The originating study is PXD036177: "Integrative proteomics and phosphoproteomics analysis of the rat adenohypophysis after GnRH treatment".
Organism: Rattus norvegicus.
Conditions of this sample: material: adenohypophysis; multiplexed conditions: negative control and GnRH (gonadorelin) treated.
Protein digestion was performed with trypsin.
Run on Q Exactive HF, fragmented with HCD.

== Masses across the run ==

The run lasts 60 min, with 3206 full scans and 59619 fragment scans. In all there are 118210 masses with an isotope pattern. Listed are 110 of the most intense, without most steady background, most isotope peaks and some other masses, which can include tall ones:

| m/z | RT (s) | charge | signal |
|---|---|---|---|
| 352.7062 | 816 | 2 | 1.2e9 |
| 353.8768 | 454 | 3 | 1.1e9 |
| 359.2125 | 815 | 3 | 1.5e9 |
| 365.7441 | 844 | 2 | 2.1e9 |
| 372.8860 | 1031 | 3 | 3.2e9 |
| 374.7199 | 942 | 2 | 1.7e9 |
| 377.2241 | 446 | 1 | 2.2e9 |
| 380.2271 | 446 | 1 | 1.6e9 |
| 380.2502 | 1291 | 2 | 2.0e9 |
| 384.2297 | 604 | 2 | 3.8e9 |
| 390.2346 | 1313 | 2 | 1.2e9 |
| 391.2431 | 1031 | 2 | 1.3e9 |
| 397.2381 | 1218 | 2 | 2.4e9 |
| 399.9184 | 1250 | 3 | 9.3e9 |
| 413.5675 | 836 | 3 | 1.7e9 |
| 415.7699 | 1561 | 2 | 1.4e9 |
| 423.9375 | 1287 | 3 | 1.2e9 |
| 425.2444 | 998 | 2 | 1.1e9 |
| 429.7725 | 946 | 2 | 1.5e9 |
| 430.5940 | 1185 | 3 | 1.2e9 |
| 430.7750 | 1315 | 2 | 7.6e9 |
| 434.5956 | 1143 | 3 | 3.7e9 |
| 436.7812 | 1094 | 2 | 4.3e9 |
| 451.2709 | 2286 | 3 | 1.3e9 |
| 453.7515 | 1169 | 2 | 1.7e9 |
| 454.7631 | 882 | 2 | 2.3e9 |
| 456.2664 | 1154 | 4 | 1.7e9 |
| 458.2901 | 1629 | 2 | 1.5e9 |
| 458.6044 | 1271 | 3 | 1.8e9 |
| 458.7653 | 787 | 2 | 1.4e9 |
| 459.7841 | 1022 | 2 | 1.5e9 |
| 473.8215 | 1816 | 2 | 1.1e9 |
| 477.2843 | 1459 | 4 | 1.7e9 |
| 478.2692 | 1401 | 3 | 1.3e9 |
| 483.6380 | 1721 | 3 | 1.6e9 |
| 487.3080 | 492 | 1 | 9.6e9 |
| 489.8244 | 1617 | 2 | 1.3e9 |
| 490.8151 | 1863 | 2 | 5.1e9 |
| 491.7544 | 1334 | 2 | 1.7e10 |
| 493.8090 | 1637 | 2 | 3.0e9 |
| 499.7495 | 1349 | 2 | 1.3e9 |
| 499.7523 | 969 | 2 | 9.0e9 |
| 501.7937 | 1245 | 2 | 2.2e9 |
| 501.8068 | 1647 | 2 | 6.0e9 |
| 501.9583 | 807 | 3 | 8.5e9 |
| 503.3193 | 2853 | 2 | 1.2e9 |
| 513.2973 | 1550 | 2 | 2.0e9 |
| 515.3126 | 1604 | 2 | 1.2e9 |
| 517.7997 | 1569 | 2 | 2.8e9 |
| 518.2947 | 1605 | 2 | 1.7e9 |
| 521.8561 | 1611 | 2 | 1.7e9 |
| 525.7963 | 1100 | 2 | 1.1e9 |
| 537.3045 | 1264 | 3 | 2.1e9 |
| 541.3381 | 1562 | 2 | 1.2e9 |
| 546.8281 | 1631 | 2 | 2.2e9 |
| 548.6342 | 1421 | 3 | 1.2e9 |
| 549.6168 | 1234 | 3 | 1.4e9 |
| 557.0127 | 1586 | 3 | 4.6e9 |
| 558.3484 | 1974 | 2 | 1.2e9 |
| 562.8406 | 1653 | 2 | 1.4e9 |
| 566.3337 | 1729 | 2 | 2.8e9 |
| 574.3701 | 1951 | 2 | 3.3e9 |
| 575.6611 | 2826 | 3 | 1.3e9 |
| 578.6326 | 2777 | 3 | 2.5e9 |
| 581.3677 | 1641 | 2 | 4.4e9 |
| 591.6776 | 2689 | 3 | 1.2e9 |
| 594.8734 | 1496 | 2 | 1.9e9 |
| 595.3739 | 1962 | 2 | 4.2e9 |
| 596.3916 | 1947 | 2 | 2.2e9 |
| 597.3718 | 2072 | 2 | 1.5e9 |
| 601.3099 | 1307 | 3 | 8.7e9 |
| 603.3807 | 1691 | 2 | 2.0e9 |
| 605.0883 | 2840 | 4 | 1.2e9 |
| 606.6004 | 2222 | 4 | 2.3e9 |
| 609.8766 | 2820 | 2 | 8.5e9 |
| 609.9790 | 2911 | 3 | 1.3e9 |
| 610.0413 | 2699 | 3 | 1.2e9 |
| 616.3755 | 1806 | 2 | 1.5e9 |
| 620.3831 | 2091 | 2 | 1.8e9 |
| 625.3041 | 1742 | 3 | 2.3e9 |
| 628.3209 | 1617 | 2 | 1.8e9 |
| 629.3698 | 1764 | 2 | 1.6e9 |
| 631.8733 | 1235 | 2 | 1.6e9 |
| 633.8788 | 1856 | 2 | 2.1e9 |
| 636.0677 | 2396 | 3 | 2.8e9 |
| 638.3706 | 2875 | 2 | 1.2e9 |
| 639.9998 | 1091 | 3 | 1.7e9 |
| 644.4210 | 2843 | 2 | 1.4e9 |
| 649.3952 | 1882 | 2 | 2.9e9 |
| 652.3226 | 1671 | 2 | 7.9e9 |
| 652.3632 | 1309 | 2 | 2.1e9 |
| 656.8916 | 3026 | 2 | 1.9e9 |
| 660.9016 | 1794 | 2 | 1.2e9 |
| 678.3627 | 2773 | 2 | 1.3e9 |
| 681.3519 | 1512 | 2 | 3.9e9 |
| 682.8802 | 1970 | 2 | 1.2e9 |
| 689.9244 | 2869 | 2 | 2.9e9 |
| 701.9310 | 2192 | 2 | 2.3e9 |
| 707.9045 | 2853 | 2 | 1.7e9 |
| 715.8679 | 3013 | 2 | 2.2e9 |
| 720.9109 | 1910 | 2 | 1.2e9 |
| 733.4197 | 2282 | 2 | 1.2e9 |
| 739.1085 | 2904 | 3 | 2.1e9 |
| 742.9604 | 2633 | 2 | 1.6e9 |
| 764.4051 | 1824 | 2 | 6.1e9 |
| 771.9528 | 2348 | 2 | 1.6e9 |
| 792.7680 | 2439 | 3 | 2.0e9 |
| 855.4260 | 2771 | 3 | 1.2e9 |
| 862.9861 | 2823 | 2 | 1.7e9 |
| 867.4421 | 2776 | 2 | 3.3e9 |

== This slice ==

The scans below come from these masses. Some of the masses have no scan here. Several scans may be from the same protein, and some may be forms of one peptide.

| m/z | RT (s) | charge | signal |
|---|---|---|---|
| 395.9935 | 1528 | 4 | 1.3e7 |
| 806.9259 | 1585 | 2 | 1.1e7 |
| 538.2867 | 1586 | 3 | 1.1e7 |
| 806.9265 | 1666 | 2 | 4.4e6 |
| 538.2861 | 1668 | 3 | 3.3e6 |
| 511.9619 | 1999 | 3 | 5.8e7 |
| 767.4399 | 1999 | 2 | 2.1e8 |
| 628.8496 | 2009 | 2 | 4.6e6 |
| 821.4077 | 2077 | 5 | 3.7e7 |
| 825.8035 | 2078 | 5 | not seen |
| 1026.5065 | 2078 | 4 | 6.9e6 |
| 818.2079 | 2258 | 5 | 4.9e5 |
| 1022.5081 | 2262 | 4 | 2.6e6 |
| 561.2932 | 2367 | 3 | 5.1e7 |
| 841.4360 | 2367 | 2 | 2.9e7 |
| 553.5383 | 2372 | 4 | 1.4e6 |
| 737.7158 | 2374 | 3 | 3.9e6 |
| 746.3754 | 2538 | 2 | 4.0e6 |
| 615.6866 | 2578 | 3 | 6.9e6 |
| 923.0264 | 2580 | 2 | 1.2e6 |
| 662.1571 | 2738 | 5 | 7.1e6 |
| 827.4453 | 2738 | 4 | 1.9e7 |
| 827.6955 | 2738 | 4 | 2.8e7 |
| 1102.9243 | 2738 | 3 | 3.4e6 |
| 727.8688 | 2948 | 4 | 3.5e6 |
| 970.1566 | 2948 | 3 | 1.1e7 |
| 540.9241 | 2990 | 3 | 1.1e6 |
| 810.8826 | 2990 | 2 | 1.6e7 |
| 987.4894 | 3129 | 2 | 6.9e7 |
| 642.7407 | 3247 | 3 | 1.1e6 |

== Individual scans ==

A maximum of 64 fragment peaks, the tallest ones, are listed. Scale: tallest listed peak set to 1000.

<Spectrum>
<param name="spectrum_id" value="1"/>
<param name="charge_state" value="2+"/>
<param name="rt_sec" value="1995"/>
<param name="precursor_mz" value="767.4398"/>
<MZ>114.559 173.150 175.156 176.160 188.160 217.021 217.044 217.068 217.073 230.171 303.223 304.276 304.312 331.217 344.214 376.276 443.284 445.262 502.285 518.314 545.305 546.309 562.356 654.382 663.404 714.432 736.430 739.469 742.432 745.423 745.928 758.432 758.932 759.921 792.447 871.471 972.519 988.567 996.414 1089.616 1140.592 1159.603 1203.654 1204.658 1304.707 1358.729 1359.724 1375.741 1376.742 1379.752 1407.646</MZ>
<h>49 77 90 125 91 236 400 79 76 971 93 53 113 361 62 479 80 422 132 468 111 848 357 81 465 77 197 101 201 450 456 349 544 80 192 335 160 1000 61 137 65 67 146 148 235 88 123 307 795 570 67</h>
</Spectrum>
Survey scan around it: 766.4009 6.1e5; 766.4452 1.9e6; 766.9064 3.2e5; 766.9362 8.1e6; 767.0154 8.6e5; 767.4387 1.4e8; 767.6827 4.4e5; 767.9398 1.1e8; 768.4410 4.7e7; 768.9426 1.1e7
Proposed peptide: (+229.16)-TNTPVETWK(+229.16)
Posterior probability: 99%
Ion assignments: 376.276: y1 +K(+229.16), 562.356: y2 +W, 663.404: y3 +T, 792.447: y4 +E, 988.567: y6 +PV, 1089.616: y7 +T, 545.305: y7^2, 1203.654: y8 +N, 331.217: b1 +(+229.16)-T, 445.262: b2 +N, 546.309: b3 +T, 742.432: b5 +PV, 871.471: b6 +E, 972.519: b7 +T, 1140.592: b8-H2O, 303.223: a1, 518.314: a3, 714.432: a5, 758.432: p-H2O^2, 758.932: p-NH3^2, 230.171: cleaved tag, 1204.658: y8 13C

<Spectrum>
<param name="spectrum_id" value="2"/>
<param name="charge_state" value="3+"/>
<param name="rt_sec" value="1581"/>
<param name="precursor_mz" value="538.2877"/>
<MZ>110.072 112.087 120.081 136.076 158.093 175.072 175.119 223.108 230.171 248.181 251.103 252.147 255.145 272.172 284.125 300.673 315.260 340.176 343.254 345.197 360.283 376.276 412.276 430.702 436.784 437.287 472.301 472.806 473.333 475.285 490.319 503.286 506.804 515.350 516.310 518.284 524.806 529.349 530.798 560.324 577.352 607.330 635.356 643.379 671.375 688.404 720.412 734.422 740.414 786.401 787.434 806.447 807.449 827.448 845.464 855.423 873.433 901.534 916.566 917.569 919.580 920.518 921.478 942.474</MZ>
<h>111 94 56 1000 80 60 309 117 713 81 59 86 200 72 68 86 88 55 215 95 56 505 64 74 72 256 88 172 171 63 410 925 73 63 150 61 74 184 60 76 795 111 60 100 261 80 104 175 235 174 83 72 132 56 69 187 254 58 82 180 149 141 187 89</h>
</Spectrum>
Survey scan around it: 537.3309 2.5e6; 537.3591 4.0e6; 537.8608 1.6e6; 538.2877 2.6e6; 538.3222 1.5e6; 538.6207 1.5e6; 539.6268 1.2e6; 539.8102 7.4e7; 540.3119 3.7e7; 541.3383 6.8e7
Proposed peptide: (+229.16)-LC(+57.02)PAN(+0.98)SYSNK(+229.16)
Posterior probability: 99%
Ion assignments: 376.276: y1 +K(+229.16), 490.319: y2 +N, 577.352: y3 +S, 740.414: y4 +Y, 827.448: y5 +S, 942.474: y6 +N(+0.98), 343.254: b1 +(+229.16)-L, 503.286: b2 +C(+57.02), 671.375: b4 +PA, 786.401: b5 +N(+0.98), 873.433: b6 +S, 560.324: y3-NH3, 855.423: b6-H2O, 315.260: a1, 475.285: a2, 643.379: a4, 223.108: int. SY-CO, 251.103: int. SY, 284.125: int. PAN(+0.98), 136.076: imm Y, 230.171: cleaved tag

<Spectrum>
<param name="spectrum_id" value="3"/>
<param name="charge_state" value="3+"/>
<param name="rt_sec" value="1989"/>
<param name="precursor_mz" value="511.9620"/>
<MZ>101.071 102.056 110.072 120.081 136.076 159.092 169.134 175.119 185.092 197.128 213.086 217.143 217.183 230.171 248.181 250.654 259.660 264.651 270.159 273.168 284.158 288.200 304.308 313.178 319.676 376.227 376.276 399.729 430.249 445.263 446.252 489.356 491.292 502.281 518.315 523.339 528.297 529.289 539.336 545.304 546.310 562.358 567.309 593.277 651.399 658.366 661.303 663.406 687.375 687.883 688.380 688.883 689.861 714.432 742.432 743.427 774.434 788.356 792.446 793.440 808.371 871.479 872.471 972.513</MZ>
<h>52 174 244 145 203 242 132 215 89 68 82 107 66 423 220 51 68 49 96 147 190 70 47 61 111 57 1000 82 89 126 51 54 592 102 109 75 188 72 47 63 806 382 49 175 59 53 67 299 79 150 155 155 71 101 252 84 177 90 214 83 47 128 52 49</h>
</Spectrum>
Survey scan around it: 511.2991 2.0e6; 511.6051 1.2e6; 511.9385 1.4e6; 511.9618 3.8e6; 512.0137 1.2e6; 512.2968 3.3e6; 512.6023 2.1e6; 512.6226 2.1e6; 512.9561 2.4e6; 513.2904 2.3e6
Same neutral mass as scan 1, at another charge and at about the same time. Shared peaks include that scan's b5, b6, b7, y1, y2, y3, y4 and y7^2.
Proposed peptide: (+229.16)-TNTPVETWK(+229.16)
Posterior probability: 99%
Ion assignments: 376.276: y1 +K(+229.16), 562.358: y2 +W, 663.406: y3 +T, 792.446: y4 +E, 545.304: y7^2 +TPV, 445.263: b2 +(+229.16)-TN, 546.310: b3 +T, 742.432: b5 +PV, 871.479: b6 +E, 972.513: b7 +T, 273.168: y2-NH3^2, 774.434: y4-H2O, 528.297: b3-H2O, 529.289: b3-NH3, 518.315: a3, 714.432: a5, 169.134: int. PV-CO, 197.128: int. PV, 102.056: imm E, 159.092: imm W, 230.171: cleaved tag

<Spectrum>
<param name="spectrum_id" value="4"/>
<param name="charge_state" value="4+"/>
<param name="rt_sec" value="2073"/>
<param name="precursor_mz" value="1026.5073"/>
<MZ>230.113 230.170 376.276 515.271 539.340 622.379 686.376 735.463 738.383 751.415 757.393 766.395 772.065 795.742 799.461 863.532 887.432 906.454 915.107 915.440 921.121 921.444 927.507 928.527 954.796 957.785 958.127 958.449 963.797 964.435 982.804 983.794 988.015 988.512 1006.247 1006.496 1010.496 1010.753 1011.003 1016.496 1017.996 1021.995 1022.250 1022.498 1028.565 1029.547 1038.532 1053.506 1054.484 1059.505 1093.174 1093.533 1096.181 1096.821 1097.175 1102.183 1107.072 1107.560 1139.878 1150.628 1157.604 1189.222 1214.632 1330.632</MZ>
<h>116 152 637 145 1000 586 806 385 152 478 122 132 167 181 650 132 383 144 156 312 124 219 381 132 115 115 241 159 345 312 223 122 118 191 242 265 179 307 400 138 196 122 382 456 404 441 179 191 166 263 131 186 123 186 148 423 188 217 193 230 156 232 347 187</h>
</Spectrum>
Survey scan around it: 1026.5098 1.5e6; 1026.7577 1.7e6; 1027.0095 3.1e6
Proposed peptide: (+229.16)-VRPAC(+57.02)TDK(+229.16)DYFYTHTAC(+57.02)DTQGETQLM(+15.99)YK(+229.16)
Posterior probability: 99%
Ion assignments: 376.276: y1 +K(+229.16), 539.340: y2 +Y, 686.376: y3 +M(+15.99), 799.461: y4 +L, 927.507: y5 +Q, 1028.565: y6 +T, 1157.604: y7 +E, 1214.632: y8 +G, 1029.547: b7, 515.271: b7^2, 751.415: b9^2 +K(+229.16)D, 988.015: b12^2 +YFY, 1038.532: b13^2 +T, 1107.072: b14^2 +H, 738.383: b14^3, 772.065: b15^3 +T, 795.742: b16^3 +A, 1330.632: b18^2 +C(+57.02)D, 887.432: b18^3, 921.121: b19^3 +T, 963.797: b20^3 +Q, 982.804: b21^3 +G, 1059.505: b23^3 +ET, 1102.183: b24^3 +Q, 1139.878: b25^3 +L, 622.379: y3-CH4SO, 735.463: y4-CH4SO, 1150.628: y8-CH4SO, 1021.995: p-H2O^4, 1022.250: p-NH3^4, 230.113: int. TQ, 230.170: cleaved tag, 988.512: b12^2 13C, 1022.498: p-NH3^4 13C

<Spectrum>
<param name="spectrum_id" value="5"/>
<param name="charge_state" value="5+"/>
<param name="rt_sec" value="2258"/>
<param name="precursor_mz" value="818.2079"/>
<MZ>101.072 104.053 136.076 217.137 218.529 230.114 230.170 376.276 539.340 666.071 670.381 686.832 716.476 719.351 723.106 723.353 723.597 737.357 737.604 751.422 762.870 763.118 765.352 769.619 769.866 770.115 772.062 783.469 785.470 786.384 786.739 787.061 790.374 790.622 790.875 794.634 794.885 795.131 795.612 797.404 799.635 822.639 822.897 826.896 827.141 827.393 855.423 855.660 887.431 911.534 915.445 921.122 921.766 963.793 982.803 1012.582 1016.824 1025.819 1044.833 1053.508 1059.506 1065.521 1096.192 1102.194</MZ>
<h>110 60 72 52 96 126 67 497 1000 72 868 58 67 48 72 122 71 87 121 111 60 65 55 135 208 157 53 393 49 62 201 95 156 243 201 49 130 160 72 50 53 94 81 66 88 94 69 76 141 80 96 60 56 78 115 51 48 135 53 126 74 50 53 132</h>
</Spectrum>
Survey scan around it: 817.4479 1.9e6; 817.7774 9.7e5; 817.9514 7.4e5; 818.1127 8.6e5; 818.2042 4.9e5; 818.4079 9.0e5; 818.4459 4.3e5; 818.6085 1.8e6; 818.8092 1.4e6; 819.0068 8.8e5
Relative to scan 4, this peptide measures about 16.00 Da lighter. Shared peaks include that scan's b15^3, b19^3, b20^3, b21^3, b23^3, b24^3, y1 and y2. Shifted by that mass: scan 4's y3 to 670.381, y4 to 783.469, y6 to 1012.582.
Proposed peptide: (+229.16)-VRPAC(+57.02)TDK(+229.16)DYFYTHTAC(+57.02)DTQGETQLMYK(+229.16)
Posterior probability: 90%
Ion assignments: 376.276: y1 +K(+229.16), 539.340: y2 +Y, 670.381: y3 +M, 783.469: y4 +L, 911.534: y5 +Q, 1012.582: y6 +T, 887.431: y13^2, 751.422: b9^2, 772.062: b15^3, 921.122: b19^3, 963.793: b20^3 +Q, 982.803: b21^3 +G, 1025.819: b22^3 +E, 1059.506: b23^3 +T, 1102.194: b24^3 +Q, 762.870: y11-H2O^2, 230.114: int. TQ, 101.072: imm Q, 104.053: imm M, 136.076: imm Y, 230.170: cleaved tag

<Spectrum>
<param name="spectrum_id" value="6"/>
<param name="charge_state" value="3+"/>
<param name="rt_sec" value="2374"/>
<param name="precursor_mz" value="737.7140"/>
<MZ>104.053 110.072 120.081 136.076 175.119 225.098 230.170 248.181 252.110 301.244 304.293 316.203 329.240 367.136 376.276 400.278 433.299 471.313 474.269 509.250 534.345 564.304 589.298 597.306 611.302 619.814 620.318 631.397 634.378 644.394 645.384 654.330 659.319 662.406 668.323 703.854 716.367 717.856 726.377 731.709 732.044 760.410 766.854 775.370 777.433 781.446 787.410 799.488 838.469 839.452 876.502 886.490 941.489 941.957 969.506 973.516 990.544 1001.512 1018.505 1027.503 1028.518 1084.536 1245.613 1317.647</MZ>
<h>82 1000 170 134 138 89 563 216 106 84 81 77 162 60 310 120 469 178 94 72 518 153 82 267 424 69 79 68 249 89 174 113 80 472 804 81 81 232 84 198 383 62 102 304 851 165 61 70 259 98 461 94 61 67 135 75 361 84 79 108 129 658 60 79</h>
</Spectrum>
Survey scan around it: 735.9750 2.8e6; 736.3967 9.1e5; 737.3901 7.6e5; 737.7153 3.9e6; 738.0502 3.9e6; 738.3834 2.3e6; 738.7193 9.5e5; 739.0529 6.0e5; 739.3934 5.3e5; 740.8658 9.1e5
Proposed peptide: (+229.16)-VAAYFGMDHNVDQTGK(+229.16)
Posterior probability: 99%
Ion assignments: 376.276: y1 +K(+229.16), 433.299: y2 +G, 534.345: y3 +T, 662.406: y4 +Q, 777.433: y5 +D, 876.502: y6 +V, 990.544: y7 +N, 564.304: y8^2 +H, 941.957: y15^2, 329.240: b1 +(+229.16)-V, 400.278: b2 +A, 471.313: b3 +A, 634.378: b4 +Y, 781.446: b5 +F, 838.469: b6 +G, 969.506: b7 +M, 1084.536: b8 +D, 611.302: b9^2 +H, 668.323: b10^2 +N, 717.856: b11^2 +V, 775.370: b12^2 +D, 644.394: y4-H2O, 645.384: y4-NH3, 760.410: y5-NH3, 973.516: y7-NH3, 659.319: b10-H2O^2, 766.854: b12-NH3^2, 301.244: a1, 731.709: p-H2O^3, 732.044: p-NH3^3, 252.110: int. HN, 367.136: int. DHN, 104.053: imm M, 110.072: imm H, 120.081: imm F, 136.076: imm Y, 230.170: cleaved tag

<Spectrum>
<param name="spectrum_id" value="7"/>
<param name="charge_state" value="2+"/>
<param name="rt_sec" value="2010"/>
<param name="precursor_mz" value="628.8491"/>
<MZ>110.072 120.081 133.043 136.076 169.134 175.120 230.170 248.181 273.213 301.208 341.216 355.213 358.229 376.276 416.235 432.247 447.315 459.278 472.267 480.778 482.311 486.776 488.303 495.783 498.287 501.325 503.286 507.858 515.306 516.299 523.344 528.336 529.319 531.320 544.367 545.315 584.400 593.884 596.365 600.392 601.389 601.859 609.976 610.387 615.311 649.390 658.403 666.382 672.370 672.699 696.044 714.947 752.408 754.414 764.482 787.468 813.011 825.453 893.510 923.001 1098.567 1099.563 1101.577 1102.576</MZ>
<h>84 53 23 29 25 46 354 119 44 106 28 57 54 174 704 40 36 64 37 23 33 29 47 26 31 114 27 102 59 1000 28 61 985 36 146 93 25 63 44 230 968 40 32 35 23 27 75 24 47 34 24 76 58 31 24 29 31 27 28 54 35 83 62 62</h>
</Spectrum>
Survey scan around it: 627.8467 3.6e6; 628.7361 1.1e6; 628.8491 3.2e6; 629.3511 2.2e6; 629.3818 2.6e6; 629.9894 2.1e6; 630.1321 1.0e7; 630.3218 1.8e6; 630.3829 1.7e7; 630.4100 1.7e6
Proposed peptide: (+229.16)-AMAC(+57.02)FAK(+229.16)
Posterior probability: 90%
Ion assignments: 376.276: y1 +K(+229.16), 447.315: y2 +A, 754.414: y4 +C(+57.02)F, 825.453: y5 +A, 301.208: b1 +(+229.16)-A, 432.247: b2 +M, 503.286: b3 +A, 273.213: a1, 120.081: imm F, 133.043: imm C(cam), 230.170: cleaved tag

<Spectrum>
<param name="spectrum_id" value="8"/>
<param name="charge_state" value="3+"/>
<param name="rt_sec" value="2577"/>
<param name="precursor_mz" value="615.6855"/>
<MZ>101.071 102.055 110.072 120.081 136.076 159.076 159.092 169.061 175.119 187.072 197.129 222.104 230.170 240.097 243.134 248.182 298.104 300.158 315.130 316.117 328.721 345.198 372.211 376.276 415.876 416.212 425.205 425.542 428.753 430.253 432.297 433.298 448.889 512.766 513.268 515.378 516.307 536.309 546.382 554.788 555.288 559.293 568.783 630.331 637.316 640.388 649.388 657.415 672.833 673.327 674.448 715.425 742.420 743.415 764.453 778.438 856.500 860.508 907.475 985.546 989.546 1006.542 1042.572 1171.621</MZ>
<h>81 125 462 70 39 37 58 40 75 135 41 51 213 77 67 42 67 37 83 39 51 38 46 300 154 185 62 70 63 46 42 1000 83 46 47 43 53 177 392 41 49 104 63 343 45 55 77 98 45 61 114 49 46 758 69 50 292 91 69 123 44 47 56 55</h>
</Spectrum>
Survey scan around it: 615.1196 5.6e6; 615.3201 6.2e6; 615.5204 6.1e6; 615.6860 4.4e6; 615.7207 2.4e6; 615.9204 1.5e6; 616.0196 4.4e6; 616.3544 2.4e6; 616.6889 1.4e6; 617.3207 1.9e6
Proposed peptide: (+229.16)-EAEALIEGEQLGK(+229.16)
Posterior probability: 99%
Ion assignments: 376.276: y1 +K(+229.16), 433.298: y2 +G, 546.382: y3 +L, 674.448: y4 +Q, 860.508: y6 +GE, 989.546: y7 +E, 430.253: b2 +(+229.16)-EA, 559.293: b3 +E, 630.331: b4 +A, 743.415: b5 +L, 856.500: b6 +I, 985.546: b7 +E, 1042.572: b8 +G, 1171.621: b9 +E, 657.415: y4-NH3, 715.425: a5, 159.076: int. EG-CO, 169.061: int. EG-H2O, 187.072: int. EG, 243.134: int. IE, 298.104: int. EGE-H2O, 300.158: int. IEG, 315.130: int. GEQ, 316.117: int. EGE, 101.071: imm Q, 102.055: imm E, 230.170: cleaved tag
Probably mixed in: (+229.16)-RC(+57.02)EAFGWHAIIVDGHSVEELC(+57.02)K(+229.16), 5+, precursor 615.12. Ions: 536.309: y2, 649.388: y3, 778.438: y4, 907.475: y5, 1006.542: y6

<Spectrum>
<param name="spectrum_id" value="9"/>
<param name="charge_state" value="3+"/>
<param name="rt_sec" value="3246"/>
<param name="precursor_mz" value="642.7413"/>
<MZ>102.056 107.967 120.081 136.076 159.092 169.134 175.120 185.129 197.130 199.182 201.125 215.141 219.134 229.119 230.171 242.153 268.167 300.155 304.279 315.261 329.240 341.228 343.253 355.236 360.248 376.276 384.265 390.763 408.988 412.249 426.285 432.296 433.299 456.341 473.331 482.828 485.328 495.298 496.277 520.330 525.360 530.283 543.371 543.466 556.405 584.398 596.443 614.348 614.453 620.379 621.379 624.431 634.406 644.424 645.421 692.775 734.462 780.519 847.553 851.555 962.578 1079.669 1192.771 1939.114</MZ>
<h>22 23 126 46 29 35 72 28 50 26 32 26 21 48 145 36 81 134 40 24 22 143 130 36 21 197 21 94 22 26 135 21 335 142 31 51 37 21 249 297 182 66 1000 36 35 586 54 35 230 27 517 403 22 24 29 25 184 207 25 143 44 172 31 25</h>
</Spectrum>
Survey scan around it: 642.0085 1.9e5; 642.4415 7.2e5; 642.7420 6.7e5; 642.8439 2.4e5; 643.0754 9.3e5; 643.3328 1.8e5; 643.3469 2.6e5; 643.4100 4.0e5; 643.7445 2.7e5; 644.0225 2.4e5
Proposed peptide: (+229.16)-VVGVPVALDLITSGK(+229.16)
Posterior probability: 99%
Ion assignments: 376.276: y1 +K(+229.16), 433.299: y2 +G, 520.330: y3 +S, 621.379: y4 +T, 734.462: y5 +I, 847.553: y6 +L, 962.578: y7 +D, 329.240: b1 +(+229.16)-V, 485.328: b3 +VG, 584.398: b4 +V, 780.519: b6 +PV, 851.555: b7 +A, 1079.669: b9 +LD, 556.405: a4, 268.167: int. PVA, 300.155: int. ALD, 496.277: int. PVALD, 230.171: cleaved tag

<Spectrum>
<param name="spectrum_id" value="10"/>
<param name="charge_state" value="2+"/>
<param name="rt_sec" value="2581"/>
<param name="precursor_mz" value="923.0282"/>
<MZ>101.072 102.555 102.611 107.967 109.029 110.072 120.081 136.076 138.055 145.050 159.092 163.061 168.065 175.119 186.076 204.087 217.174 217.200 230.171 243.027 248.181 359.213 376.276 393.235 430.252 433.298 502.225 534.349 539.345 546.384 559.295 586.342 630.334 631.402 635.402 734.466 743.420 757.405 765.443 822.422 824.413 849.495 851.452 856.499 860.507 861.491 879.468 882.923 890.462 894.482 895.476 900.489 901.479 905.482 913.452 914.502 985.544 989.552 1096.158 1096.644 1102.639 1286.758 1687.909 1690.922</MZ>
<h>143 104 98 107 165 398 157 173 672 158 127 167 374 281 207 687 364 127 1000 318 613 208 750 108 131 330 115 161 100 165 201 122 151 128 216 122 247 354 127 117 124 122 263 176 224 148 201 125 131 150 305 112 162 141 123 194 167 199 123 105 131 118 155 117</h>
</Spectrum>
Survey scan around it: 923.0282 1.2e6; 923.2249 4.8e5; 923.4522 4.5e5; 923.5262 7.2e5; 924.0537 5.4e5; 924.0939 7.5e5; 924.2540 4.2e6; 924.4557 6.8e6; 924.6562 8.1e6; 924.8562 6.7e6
Same neutral mass as scan 8, at another charge and at about the same time. The peaks in common include scan 8's b5, b6, b7, y1, y2, y3, y6 and y7.
Proposed peptide: (+229.16)-EAEALIEGEQLGK(+229.16)
Posterior probability: 99%
Ion assignments: 376.276: y1 +K(+229.16), 433.298: y2 +G, 546.384: y3 +L, 860.507: y6 +GEQ, 989.552: y7 +E, 1102.639: y8 +I, 1286.758: y10 +AL, 359.213: b1 +(+229.16)-E, 430.252: b2 +A, 559.295: b3 +E, 630.334: b4 +A, 743.420: b5 +L, 856.499: b6 +I, 985.544: b7 +E, 914.502: p-NH3^2, 101.072: imm Q, 230.171: cleaved tag

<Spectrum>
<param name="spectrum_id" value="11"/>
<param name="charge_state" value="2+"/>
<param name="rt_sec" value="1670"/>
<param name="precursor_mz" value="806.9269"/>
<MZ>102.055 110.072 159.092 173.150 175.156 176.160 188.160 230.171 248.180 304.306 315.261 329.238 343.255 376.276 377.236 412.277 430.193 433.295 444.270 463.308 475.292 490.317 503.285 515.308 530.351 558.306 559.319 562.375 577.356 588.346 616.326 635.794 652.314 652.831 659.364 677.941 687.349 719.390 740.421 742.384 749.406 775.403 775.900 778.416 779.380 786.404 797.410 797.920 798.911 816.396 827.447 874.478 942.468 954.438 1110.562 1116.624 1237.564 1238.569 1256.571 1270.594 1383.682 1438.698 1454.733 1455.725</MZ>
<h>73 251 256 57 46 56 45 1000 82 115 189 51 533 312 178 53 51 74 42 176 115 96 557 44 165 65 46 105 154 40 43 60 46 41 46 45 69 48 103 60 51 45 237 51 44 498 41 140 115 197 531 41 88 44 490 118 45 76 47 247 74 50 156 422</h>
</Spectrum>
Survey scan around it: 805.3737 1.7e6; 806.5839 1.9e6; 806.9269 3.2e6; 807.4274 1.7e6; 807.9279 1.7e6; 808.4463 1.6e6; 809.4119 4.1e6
The same neutral mass as scan 2, in a different charge state. Recurring here: that scan's b2, b5, y1, y2, y3, y4, y5 and y6.
Proposed peptide: (+229.16)-LC(+57.02)PAN(+0.98)SYSNK(+229.16)
Posterior probability: 99%
Ion assignments: 376.276: y1 +K(+229.16), 490.317: y2 +N, 577.356: y3 +S, 740.421: y4 +Y, 827.447: y5 +S, 942.468: y6 +N(+0.98), 1110.562: y8 +PA, 1270.594: y9 +C(+57.02), 635.794: y9^2, 343.255: b1 +(+229.16)-L, 503.285: b2 +C(+57.02), 786.404: b5 +PAN(+0.98), 1237.564: b9, 315.261: a1, 475.292: a2, 797.920: p-H2O^2, 230.171: cleaved tag

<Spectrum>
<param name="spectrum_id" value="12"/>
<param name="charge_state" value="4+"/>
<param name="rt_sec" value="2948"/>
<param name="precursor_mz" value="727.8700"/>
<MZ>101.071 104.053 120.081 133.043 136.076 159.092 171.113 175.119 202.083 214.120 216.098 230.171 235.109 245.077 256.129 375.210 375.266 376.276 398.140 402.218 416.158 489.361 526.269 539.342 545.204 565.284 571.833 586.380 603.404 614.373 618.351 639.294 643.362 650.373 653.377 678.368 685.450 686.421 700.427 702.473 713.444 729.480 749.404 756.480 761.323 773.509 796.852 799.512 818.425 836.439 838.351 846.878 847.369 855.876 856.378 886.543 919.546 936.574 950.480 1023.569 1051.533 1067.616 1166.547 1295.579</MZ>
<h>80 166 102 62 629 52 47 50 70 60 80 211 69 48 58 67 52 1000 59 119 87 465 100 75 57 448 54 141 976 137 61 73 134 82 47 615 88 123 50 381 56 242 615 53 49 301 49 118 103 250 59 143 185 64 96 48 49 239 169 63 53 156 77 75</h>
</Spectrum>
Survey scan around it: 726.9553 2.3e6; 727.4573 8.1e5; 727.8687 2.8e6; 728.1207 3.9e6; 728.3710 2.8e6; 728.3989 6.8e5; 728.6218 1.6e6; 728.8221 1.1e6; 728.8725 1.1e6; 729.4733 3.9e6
Proposed peptide: (+229.16)-GDYIASNTDEC(+57.02)TATLMYAVNLK(+229.16)
Posterior probability: 99%
Ion assignments: 376.276: y1 +K(+229.16), 489.361: y2 +L, 603.404: y3 +N, 702.473: y4 +V, 773.509: y5 +A, 936.574: y6 +Y, 1067.616: y7 +M, 402.218: b2 +(+229.16)-GD, 565.284: b3 +Y, 678.368: b4 +I, 749.404: b5 +A, 836.439: b6 +S, 950.480: b7 +N, 1051.533: b8 +T, 1166.547: b9 +D, 586.380: y3-NH3, 685.450: y4-NH3, 756.480: y5-NH3, 919.546: y6-NH3, 818.425: b6-H2O, 650.373: a4, 171.113: int. AV, 202.083: int. SN, 214.120: int. VN, 216.098: int. NT, 235.109: int. YA, 245.077: int. DE, 104.053: imm M, 133.043: imm C(cam), 136.076: imm Y, 230.171: cleaved tag

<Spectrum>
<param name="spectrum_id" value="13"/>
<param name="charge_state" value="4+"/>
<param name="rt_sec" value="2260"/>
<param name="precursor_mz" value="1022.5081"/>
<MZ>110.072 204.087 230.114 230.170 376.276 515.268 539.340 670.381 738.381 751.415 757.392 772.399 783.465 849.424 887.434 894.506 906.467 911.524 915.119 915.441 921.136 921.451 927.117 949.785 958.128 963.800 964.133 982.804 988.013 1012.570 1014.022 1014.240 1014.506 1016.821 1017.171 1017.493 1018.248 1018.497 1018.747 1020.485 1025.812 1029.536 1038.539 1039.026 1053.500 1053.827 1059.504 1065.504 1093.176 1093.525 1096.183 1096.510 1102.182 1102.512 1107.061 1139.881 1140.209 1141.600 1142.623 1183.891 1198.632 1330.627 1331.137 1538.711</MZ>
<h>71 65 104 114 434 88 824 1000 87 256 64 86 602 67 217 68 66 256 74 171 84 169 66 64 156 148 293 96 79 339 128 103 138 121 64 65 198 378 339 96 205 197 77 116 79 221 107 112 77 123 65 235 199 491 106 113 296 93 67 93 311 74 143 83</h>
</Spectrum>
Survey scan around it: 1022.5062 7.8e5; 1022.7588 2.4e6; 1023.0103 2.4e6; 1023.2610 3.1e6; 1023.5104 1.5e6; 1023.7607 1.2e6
Same neutral mass as scan 5, in a different charge state and at about the same time. Recurring here: scan 5's b24^3, y1, y2, y3, y4, y5, y6 and y13^2.
Proposed peptide: (+229.16)-VRPAC(+57.02)TDK(+229.16)DYFYTHTAC(+57.02)DTQGETQLMYK(+229.16)
Posterior probability: 99%
Ion assignments: 376.276: y1 +K(+229.16), 539.340: y2 +Y, 670.381: y3 +M, 783.465: y4 +L, 911.524: y5 +Q, 1012.570: y6 +T, 1141.600: y7 +E, 1198.632: y8 +G, 887.434: y13^2, 1029.536: b7, 515.268: b7^2, 751.415: b9^2 +K(+229.16)D, 906.467: b11^2 +YF, 988.013: b12^2 +Y, 1038.539: b13^2 +T, 1107.061: b14^2 +H, 738.381: b14^3, 1330.627: b18^2, 963.800: b20^3 +TQ, 982.804: b21^3 +G, 1025.812: b22^3 +E, 1059.504: b23^3 +T, 1102.182: b24^3 +Q, 1139.881: b25^3 +L, 894.506: y5-NH3, 1018.248: p-NH3^4, 230.114: int. TQ, 110.072: imm H, 230.170: cleaved tag, 964.133: b20^3 13C, 1018.497: p-NH3^4 13C, 1018.747: p-NH3^4 13C2, 1102.512: b24^3 13C, 1140.209: b25^3 13C, 1331.137: b18^2 13C

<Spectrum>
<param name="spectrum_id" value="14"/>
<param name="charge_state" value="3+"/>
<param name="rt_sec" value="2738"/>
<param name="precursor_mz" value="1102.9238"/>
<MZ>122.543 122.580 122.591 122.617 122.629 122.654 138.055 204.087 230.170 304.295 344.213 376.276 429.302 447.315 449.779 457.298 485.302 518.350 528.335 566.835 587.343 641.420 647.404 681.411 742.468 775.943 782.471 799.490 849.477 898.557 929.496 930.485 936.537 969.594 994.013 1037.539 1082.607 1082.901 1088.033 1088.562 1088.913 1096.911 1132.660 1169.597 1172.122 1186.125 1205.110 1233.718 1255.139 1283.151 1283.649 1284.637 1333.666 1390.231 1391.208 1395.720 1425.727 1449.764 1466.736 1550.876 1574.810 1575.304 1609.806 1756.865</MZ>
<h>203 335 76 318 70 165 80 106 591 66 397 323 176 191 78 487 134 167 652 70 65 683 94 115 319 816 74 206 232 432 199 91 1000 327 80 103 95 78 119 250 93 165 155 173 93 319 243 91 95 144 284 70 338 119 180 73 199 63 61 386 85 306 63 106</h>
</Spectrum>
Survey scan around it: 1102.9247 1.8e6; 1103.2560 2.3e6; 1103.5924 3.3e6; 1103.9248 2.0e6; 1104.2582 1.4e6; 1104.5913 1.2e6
Proposed peptide: (+229.16)-NIAITGVAYTSEC(+57.02)FPC(+57.02)K(+229.16)PGTYAAK(+229.16)
Posterior probability: 99%
Ion assignments: 376.276: y1 +K(+229.16), 447.315: y2 +A, 518.350: y3 +A, 681.411: y4 +Y, 782.471: y5 +T, 936.537: y7 +PG, 647.404: y8^2 +K(+229.16), 1550.876: y10 +PC(+57.02), 775.943: y10^2, 849.477: y11^2 +F, 929.496: y12^2 +C(+57.02), 994.013: y13^2 +E, 1037.539: y14^2 +S, 1169.597: y16^2 +YT, 1205.110: y17^2 +A, 1283.151: y19^2 +GV, 1333.666: y20^2 +T, 1390.231: y21^2 +I, 1425.727: y22^2 +A, 344.213: b1 +(+229.16)-N, 457.298: b2 +I, 528.335: b3 +A, 641.420: b4 +I, 742.468: b5 +T, 799.490: b6 +G, 898.557: b7 +V, 969.594: b8 +A, 1132.660: b9 +Y, 1233.718: b10 +T, 1449.764: b12 +SE, 1609.806: b13 +C(+57.02), 1756.865: b14 +F, 1186.125: b17^2 +PC(+57.02)K(+229.16), 429.302: a2, 1096.911: p-H2O^3, 230.170: cleaved tag, 1283.649: y19^2 13C

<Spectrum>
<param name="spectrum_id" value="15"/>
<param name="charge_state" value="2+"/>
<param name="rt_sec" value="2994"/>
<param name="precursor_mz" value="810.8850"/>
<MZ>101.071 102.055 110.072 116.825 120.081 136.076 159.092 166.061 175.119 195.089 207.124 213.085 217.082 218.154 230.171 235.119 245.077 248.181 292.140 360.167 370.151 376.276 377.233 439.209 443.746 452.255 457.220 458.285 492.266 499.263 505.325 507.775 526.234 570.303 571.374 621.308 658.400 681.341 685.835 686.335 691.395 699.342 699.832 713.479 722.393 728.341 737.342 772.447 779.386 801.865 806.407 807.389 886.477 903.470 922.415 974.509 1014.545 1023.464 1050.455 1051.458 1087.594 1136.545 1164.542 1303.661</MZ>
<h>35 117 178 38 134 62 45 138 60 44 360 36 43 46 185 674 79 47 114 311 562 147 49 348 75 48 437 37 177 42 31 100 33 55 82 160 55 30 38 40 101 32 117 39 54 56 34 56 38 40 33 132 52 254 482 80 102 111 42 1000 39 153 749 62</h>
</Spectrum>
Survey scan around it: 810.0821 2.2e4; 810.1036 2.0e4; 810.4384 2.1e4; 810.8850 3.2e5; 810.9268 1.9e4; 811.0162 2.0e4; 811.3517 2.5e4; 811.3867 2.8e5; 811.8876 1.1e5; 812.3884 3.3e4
Proposed peptide: (+229.16)-FDEWDELPHGF
Posterior probability: 99%
Ion assignments: 360.167: y3 +HGF, 457.220: y4 +P, 570.303: y5 +L, 699.342: y6 +E, 492.266: b2 +(+229.16)-FD, 621.308: b3 +E, 807.389: b4 +W, 922.415: b5 +D, 1051.458: b6 +E, 1164.542: b7 +L, 699.832: b9^2 +PH, 728.341: b10^2 +G, 439.209: y4-H2O, 681.341: y6-H2O, 1023.464: a6, 1136.545: a7, 195.089: int. HG, 207.124: int. PH-CO, 217.082: int. DE-CO, 235.119: int. PH, 245.077: int. DE, 292.140: int. PHG, 102.055: imm E, 110.072: imm H, 120.081: imm F, 159.092: imm W, 230.171: cleaved tag

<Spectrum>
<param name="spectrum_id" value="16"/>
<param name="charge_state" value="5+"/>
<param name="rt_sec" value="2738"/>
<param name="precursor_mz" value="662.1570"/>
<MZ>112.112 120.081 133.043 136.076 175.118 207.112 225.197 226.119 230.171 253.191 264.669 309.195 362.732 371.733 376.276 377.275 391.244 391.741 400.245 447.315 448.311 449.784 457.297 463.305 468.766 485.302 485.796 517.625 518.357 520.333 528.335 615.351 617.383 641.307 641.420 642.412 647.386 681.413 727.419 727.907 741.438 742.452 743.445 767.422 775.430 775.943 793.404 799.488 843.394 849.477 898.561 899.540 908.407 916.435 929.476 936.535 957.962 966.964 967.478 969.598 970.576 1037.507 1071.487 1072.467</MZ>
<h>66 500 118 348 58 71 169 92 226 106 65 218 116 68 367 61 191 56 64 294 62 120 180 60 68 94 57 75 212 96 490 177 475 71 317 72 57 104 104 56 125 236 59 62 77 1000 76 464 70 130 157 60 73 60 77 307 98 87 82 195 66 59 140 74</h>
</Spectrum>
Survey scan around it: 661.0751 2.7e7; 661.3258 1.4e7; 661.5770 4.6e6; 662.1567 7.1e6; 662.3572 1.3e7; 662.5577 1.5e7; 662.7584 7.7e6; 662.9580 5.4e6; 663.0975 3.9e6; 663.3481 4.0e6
The same neutral mass as scan 14, in a different charge state and at about the same time. The peaks in common include that scan's b8, y1, y2, y3, y4, y7, y10^2 and y11^2.
Proposed peptide: (+229.16)-NIAITGVAYTSEC(+57.02)FPC(+57.02)K(+229.16)PGTYAAK(+229.16)
Posterior probability: 99%
Ion assignments: 376.276: y1 +K(+229.16), 447.315: y2 +A, 518.357: y3 +A, 681.413: y4 +Y, 391.741: y5^2 +T, 936.535: y7 +PG, 468.766: y7^2, 727.419: y9^2 +C(+57.02)K(+229.16), 775.943: y10^2 +P, 517.625: y10^3, 849.477: y11^2 +F, 457.297: b2 +(+229.16)-NI, 528.335: b3 +A, 641.420: b4 +I, 799.488: b6 +TG, 898.561: b7 +V, 969.598: b8 +A, 767.422: y10-NH3^2, 615.351: int. PC(+57.02)K(+229.16), 120.081: imm F, 133.043: imm C(cam), 136.076: imm Y, 230.171: cleaved tag

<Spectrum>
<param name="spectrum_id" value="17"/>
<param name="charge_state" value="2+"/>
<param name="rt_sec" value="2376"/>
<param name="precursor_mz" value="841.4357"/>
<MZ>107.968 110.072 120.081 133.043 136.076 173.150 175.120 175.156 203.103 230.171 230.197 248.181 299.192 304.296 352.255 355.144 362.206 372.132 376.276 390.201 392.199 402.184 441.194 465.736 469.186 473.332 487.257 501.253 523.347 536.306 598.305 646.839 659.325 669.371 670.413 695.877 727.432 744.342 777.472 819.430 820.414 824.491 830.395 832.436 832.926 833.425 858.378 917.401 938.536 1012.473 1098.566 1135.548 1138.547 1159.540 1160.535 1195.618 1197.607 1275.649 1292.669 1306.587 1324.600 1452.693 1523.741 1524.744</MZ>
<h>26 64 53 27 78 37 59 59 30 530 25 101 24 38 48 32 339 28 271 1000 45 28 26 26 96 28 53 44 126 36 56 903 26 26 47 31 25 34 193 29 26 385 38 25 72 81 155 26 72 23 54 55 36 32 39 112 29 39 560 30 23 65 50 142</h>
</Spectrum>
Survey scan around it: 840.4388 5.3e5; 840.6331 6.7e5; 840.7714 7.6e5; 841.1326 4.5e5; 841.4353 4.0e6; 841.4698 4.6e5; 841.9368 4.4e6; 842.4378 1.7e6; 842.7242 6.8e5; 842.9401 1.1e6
Proposed peptide: (+229.16)-C(+57.02)PPC(+57.02)NPGFFK(+229.16)
Posterior probability: 99%
Ion assignments: 376.276: y1 +K(+229.16), 523.347: y2 +F, 670.413: y3 +F, 727.432: y4 +G, 824.491: y5 +P, 938.536: y6 +N, 1098.566: y7 +C(+57.02), 1195.618: y8 +P, 598.305: y8^2, 1292.669: y9 +P, 646.839: y9^2, 390.201: b1 +(+229.16)-C(+57.02), 487.257: b2 +P, 744.342: b4 +PC(+57.02), 858.378: b5 +N, 1012.473: b7 +PG, 1159.540: b8 +F, 1306.587: b9 +F, 1275.649: y9-NH3, 362.206: a1, 832.436: p-H2O^2, 832.926: p-NH3^2, 355.144: int. PPC(+57.02), 372.132: int. PC(+57.02)N, 469.186: int. PPC(+57.02)N, 120.081: imm F, 133.043: imm C(cam), 230.171: cleaved tag, 833.425: p-NH3^2 13C, 1160.535: b8 13C

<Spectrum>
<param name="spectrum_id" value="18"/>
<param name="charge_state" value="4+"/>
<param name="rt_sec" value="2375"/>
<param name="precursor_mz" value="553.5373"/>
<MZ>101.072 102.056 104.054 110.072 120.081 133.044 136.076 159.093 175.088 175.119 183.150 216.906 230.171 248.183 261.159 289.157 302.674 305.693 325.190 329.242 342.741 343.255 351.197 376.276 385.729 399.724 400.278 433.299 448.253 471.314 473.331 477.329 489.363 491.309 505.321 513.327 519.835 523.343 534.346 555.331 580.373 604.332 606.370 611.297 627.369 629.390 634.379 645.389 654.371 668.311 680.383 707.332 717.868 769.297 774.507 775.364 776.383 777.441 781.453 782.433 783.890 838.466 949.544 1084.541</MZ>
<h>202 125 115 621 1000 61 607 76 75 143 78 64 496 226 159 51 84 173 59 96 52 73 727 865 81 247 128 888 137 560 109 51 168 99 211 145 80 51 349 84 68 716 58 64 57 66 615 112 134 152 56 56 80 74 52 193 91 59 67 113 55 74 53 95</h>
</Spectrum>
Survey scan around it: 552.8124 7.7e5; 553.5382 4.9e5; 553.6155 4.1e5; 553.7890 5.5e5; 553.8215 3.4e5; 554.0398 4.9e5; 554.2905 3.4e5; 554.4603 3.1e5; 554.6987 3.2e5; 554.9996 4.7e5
Same neutral mass as scan 6, in a different charge state and at about the same time. The peaks in common include scan 6's b9^2, b10^2, b11^2, b12^2, y1, y2, y3 and y5.
Proposed peptide: (+229.16)-VAAYFGMDHNVDQTGK(+229.16)
Posterior probability: 99%
Ion assignments: 376.276: y1 +K(+229.16), 433.299: y2 +G, 534.346: y3 +T, 777.441: y5 +DQ, 329.242: b1 +(+229.16)-V, 400.278: b2 +A, 471.314: b3 +A, 634.379: b4 +Y, 781.453: b5 +F, 838.466: b6 +G, 1084.541: b8 +MD, 611.297: b9^2 +H, 668.311: b10^2 +N, 717.868: b11^2 +V, 775.364: b12^2 +D, 645.389: y4-NH3, 707.332: y11-NH3^2, 101.072: imm Q, 104.054: imm M, 110.072: imm H, 120.081: imm F, 136.076: imm Y, 230.171: cleaved tag

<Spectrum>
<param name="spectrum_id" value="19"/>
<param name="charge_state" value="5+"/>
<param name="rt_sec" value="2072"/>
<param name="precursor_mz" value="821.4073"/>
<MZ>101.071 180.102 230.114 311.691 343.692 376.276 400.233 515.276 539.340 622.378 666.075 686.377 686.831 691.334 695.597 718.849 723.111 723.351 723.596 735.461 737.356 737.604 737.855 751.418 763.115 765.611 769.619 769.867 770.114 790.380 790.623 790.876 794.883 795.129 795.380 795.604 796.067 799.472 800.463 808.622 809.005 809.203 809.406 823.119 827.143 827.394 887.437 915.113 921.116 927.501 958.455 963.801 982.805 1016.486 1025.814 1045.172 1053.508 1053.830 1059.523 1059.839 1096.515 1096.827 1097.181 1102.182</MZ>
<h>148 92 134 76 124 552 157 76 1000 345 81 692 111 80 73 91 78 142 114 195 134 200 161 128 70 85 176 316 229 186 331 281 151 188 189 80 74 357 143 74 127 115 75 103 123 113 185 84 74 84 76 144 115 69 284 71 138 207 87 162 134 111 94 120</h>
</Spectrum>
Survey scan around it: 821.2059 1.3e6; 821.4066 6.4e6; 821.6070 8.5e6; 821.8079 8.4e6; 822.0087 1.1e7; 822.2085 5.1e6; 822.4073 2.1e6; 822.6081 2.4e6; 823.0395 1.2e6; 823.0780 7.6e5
The same neutral mass as scan 4, in a different charge state and at about the same time. The peaks in common include that scan's b19^3, b20^3, b21^3, b24^3, y1, y2, y3 and y4.
Proposed peptide: (+229.16)-VRPAC(+57.02)TDK(+229.16)DYFYTHTAC(+57.02)DTQGETQLM(+15.99)YK(+229.16)
Posterior probability: 90%
Ion assignments: 376.276: y1 +K(+229.16), 539.340: y2 +Y, 686.377: y3 +M(+15.99), 343.692: y3^2, 799.472: y4 +L, 400.233: y4^2, 515.276: b7^2, 751.418: b9^2 +K(+229.16)D, 887.437: b18^3, 921.116: b19^3 +T, 963.801: b20^3 +Q, 982.805: b21^3 +G, 1025.814: b22^3 +E, 1102.182: b24^3 +TQ, 622.378: y3-CH4SO, 311.691: y3-CH4SO^2, 735.461: y4-CH4SO, 101.071: imm Q

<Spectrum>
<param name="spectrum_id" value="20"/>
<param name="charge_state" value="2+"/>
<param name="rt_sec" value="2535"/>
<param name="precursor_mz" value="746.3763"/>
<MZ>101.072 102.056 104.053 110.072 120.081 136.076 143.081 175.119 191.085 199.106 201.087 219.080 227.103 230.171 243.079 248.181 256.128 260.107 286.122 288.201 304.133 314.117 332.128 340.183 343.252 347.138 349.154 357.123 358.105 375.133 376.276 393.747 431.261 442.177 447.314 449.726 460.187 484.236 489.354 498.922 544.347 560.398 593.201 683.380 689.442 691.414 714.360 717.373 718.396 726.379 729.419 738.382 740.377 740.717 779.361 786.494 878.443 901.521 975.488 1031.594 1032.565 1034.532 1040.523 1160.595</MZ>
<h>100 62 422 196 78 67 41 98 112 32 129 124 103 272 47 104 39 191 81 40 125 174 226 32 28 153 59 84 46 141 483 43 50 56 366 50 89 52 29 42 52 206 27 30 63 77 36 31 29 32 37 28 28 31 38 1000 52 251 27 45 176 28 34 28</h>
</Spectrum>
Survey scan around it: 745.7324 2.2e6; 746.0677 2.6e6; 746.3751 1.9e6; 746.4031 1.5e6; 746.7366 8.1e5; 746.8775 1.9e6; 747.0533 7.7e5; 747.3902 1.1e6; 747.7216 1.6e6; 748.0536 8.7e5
Proposed peptide: (+42.01)-ASMQMDPELAK(+229.16)
Posterior probability: 99%
Ion assignments: 376.276: y1 +K(+229.16), 447.314: y2 +A, 560.398: y3 +L, 689.442: y4 +E, 786.494: y5 +P, 393.747: y5^2, 901.521: y6 +D, 1032.565: y7 +M, 201.087: b2 +(+42.01)-AS, 332.128: b3 +M, 460.187: b4 +Q, 314.117: b3-H2O, 442.177: b4-H2O, 304.133: a3, 191.085: int. SM-CO, 219.080: int. SM, 227.103: int. PE, 260.107: int. MQ, 347.138: int. SMQ, 375.133: int. QMD, 101.072: imm Q, 102.056: imm E, 104.053: imm M, 230.171: cleaved tag

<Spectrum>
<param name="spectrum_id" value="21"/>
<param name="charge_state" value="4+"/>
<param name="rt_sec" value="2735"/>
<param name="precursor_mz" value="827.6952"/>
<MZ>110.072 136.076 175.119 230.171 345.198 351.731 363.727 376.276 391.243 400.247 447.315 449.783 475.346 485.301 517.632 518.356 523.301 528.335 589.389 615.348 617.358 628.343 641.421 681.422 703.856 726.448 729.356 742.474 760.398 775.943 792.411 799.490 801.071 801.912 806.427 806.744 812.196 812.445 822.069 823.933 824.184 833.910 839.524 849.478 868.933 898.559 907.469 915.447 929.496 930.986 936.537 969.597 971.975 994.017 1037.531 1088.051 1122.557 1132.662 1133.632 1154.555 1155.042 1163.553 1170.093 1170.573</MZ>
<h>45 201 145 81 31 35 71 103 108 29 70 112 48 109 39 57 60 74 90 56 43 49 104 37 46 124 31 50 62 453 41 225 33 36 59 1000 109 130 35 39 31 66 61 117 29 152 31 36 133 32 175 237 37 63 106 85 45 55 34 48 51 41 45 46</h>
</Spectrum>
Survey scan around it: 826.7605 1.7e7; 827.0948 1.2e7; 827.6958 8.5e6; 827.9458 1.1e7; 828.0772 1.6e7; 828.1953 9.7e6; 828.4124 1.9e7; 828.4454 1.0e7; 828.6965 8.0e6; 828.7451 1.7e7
Proposed peptide: (+229.16)-NIAITGVAYTSEC(+57.02)FPC(+57.02)K(+229.16)PGTYAAK(+229.16) at M+1
Posterior probability: 99%
Ion assignments: 376.276: y1 +K(+229.16), 447.315: y2 +A, 518.356: y3 +A, 681.422: y4 +Y, 936.537: y7 +PGT, 775.943: y10^2 +PC(+57.02)K(+229.16), 517.632: y10^3, 849.478: y11^2 +F, 929.496: y12^2 +C(+57.02), 994.017: y13^2 +E, 1037.531: y14^2 +S, 1088.051: y15^2 +T, 528.335: b3 +(+229.16)-NIA, 641.421: b4 +I, 742.474: b5 +T, 799.490: b6 +G, 898.559: b7 +V, 969.597: b8 +A, 1132.662: b9 +Y, 615.348: int. PC(+57.02)K(+229.16), 136.076: imm Y, 230.171: cleaved tag

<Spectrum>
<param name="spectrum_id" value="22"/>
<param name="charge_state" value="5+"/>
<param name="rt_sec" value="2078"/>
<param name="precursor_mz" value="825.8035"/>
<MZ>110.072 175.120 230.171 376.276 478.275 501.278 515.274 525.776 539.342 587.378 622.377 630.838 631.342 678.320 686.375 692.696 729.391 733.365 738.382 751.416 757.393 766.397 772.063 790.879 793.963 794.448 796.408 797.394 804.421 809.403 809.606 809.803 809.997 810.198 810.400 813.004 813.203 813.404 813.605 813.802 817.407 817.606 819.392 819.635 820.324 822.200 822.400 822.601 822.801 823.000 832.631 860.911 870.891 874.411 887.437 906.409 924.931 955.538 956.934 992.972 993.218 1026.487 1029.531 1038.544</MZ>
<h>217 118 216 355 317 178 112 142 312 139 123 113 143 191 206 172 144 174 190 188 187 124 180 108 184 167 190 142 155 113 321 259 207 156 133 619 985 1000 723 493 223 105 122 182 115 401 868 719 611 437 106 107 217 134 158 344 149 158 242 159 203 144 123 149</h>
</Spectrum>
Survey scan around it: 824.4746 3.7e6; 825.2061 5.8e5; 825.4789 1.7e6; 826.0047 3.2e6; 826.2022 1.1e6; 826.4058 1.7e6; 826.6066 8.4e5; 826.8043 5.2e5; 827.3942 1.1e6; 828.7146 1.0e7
Proposed peptide: (+229.16)-VRPAC(+57.02)TDK(+229.16)DYFYTHTAC(+57.02)DTQGETQLM(+15.99)YK(+229.16) plus a sodium ion in place of a proton (+21.982 Da), site not determined
Posterior probability: 40%
Ion assignments: 376.276: y1 +K(+229.16), 539.342: y2 +Y, 686.375: y3 +M(+15.99), 733.365: y10^2, 790.879: y11^2 +D, 870.891: y12^2 +C(+57.02), 906.409: y13^2 +A, 956.934: y14^2 +T, 1029.531: b7, 515.274: b7^2, 751.416: b9^2 +K(+229.16)D, 501.278: b9^3, 1038.544: b13^2, 692.696: b13^3, 738.382: b14^3 +H, 772.063: b15^3 +T, 887.437: b18^3 +AC(+57.02)D, 622.377: y3-CH4SO, 874.411: y13-CH4SO^2, 924.931: y14-CH4SO^2, 813.004: p-CH4SO^5, 822.200: p-H2O^5, 822.400: p-NH3^5, 110.072: imm H, 230.171: cleaved tag, 813.203: p-CH4SO^5 13C, 813.404: p-CH4SO^5 13C2, 813.605: p-CH4SO^5 13C3, 822.601: p-NH3^5 13C, 822.801: p-NH3^5 13C2, 823.000: p-NH3^5 13C3

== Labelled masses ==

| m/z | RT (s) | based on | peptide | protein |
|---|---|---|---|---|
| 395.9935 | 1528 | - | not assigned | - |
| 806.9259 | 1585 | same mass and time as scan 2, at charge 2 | (+229.16)-LC(+57.02)PAN(+0.98)SYSNK(+229.16) | Elapor1 |
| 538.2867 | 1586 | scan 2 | (+229.16)-LC(+57.02)PAN(+0.98)SYSNK(+229.16) | Elapor1 |
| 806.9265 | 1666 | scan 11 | (+229.16)-LC(+57.02)PAN(+0.98)SYSNK(+229.16) | Elapor1 |
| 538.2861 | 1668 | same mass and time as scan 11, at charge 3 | (+229.16)-LC(+57.02)PAN(+0.98)SYSNK(+229.16) | Elapor1 |
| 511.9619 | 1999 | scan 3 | (+229.16)-TNTPVETWK(+229.16) | Elapor1 |
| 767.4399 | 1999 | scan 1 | (+229.16)-TNTPVETWK(+229.16) | Elapor1 |
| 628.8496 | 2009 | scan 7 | (+229.16)-AMAC(+57.02)FAK(+229.16) | Ifit1 |
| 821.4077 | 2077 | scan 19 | (+229.16)-VRPAC(+57.02)TDK(+229.16)DYFYTHTAC(+57.02)DTQGETQLM(+15.99)YK(+229.16) | a variant or close relative of Elapor1 |
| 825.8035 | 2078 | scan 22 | (+229.16)-VRPAC(+57.02)TDK(+229.16)DYFYTHTAC(+57.02)DTQGETQLM(+15.99)YK(+229.16) plus a sodium ion in place of a proton (+21.982 Da), site not determined (only a guess) | a variant or close relative of Elapor1, if the peptide is right |
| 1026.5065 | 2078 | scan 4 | (+229.16)-VRPAC(+57.02)TDK(+229.16)DYFYTHTAC(+57.02)DTQGETQLM(+15.99)YK(+229.16) | a variant or close relative of Elapor1 |
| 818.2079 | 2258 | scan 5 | (+229.16)-VRPAC(+57.02)TDK(+229.16)DYFYTHTAC(+57.02)DTQGETQLMYK(+229.16) | a variant or close relative of Elapor1 |
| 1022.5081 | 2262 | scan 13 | (+229.16)-VRPAC(+57.02)TDK(+229.16)DYFYTHTAC(+57.02)DTQGETQLMYK(+229.16) | a variant or close relative of Elapor1 |
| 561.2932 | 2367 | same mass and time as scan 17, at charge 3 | (+229.16)-C(+57.02)PPC(+57.02)NPGFFK(+229.16) | Elapor1 |
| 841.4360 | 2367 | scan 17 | (+229.16)-C(+57.02)PPC(+57.02)NPGFFK(+229.16) | Elapor1 |
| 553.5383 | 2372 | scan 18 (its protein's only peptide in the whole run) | (+229.16)-VAAYFGMDHNVDQTGK(+229.16) | R3hdm2 (rests on one peptide) |
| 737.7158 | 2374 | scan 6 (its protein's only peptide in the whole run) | (+229.16)-VAAYFGMDHNVDQTGK(+229.16) | R3hdm2 (rests on one peptide) |
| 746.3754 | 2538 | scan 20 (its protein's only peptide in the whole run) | (+42.01)-ASMQMDPELAK(+229.16) | Aar2 (rests on one peptide) |
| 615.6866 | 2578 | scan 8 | (+229.16)-EAEALIEGEQLGK(+229.16) | Ifit1 |
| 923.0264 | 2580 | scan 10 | (+229.16)-EAEALIEGEQLGK(+229.16) | Ifit1 |
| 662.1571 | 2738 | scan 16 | (+229.16)-NIAITGVAYTSEC(+57.02)FPC(+57.02)K(+229.16)PGTYAAK(+229.16) | Elapor1 |
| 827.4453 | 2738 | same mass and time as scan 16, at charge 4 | (+229.16)-NIAITGVAYTSEC(+57.02)FPC(+57.02)K(+229.16)PGTYAAK(+229.16) | Elapor1 |
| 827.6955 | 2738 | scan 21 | (+229.16)-NIAITGVAYTSEC(+57.02)FPC(+57.02)K(+229.16)PGTYAAK(+229.16) at M+1 | Elapor1 |
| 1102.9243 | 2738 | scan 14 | (+229.16)-NIAITGVAYTSEC(+57.02)FPC(+57.02)K(+229.16)PGTYAAK(+229.16) | Elapor1 |
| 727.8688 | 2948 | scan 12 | (+229.16)-GDYIASNTDEC(+57.02)TATLMYAVNLK(+229.16) | Elapor1 |
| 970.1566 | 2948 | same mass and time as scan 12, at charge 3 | (+229.16)-GDYIASNTDEC(+57.02)TATLMYAVNLK(+229.16) | Elapor1 |
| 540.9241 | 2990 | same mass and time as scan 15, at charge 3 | (+229.16)-FDEWDELPHGF | Elapor1 |
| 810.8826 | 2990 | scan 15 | (+229.16)-FDEWDELPHGF | Elapor1 |
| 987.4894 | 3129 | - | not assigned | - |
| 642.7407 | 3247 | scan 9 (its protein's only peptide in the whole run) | (+229.16)-VVGVPVALDLITSGK(+229.16) | Ehhadh (rests on one peptide) |

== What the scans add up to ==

- Scans 1, 2, 3, 4, 5, 11, 12, 13, 14, 15, 16, 17, 19 and 21: 7 peptides of Endosome-lysosome associated apoptosis and autophagy regulator 1 (Elapor1, F1MAB2) or of its close relatives. Scan 22 may belong here too.
- Scans 7, 8 and 10: 2 peptides of Interferon-induced protein with tetratricopeptide repeats 1 (Ifit1, F1LPS6). These scans cover residues 102-114 and 182-188 of its 488 residues.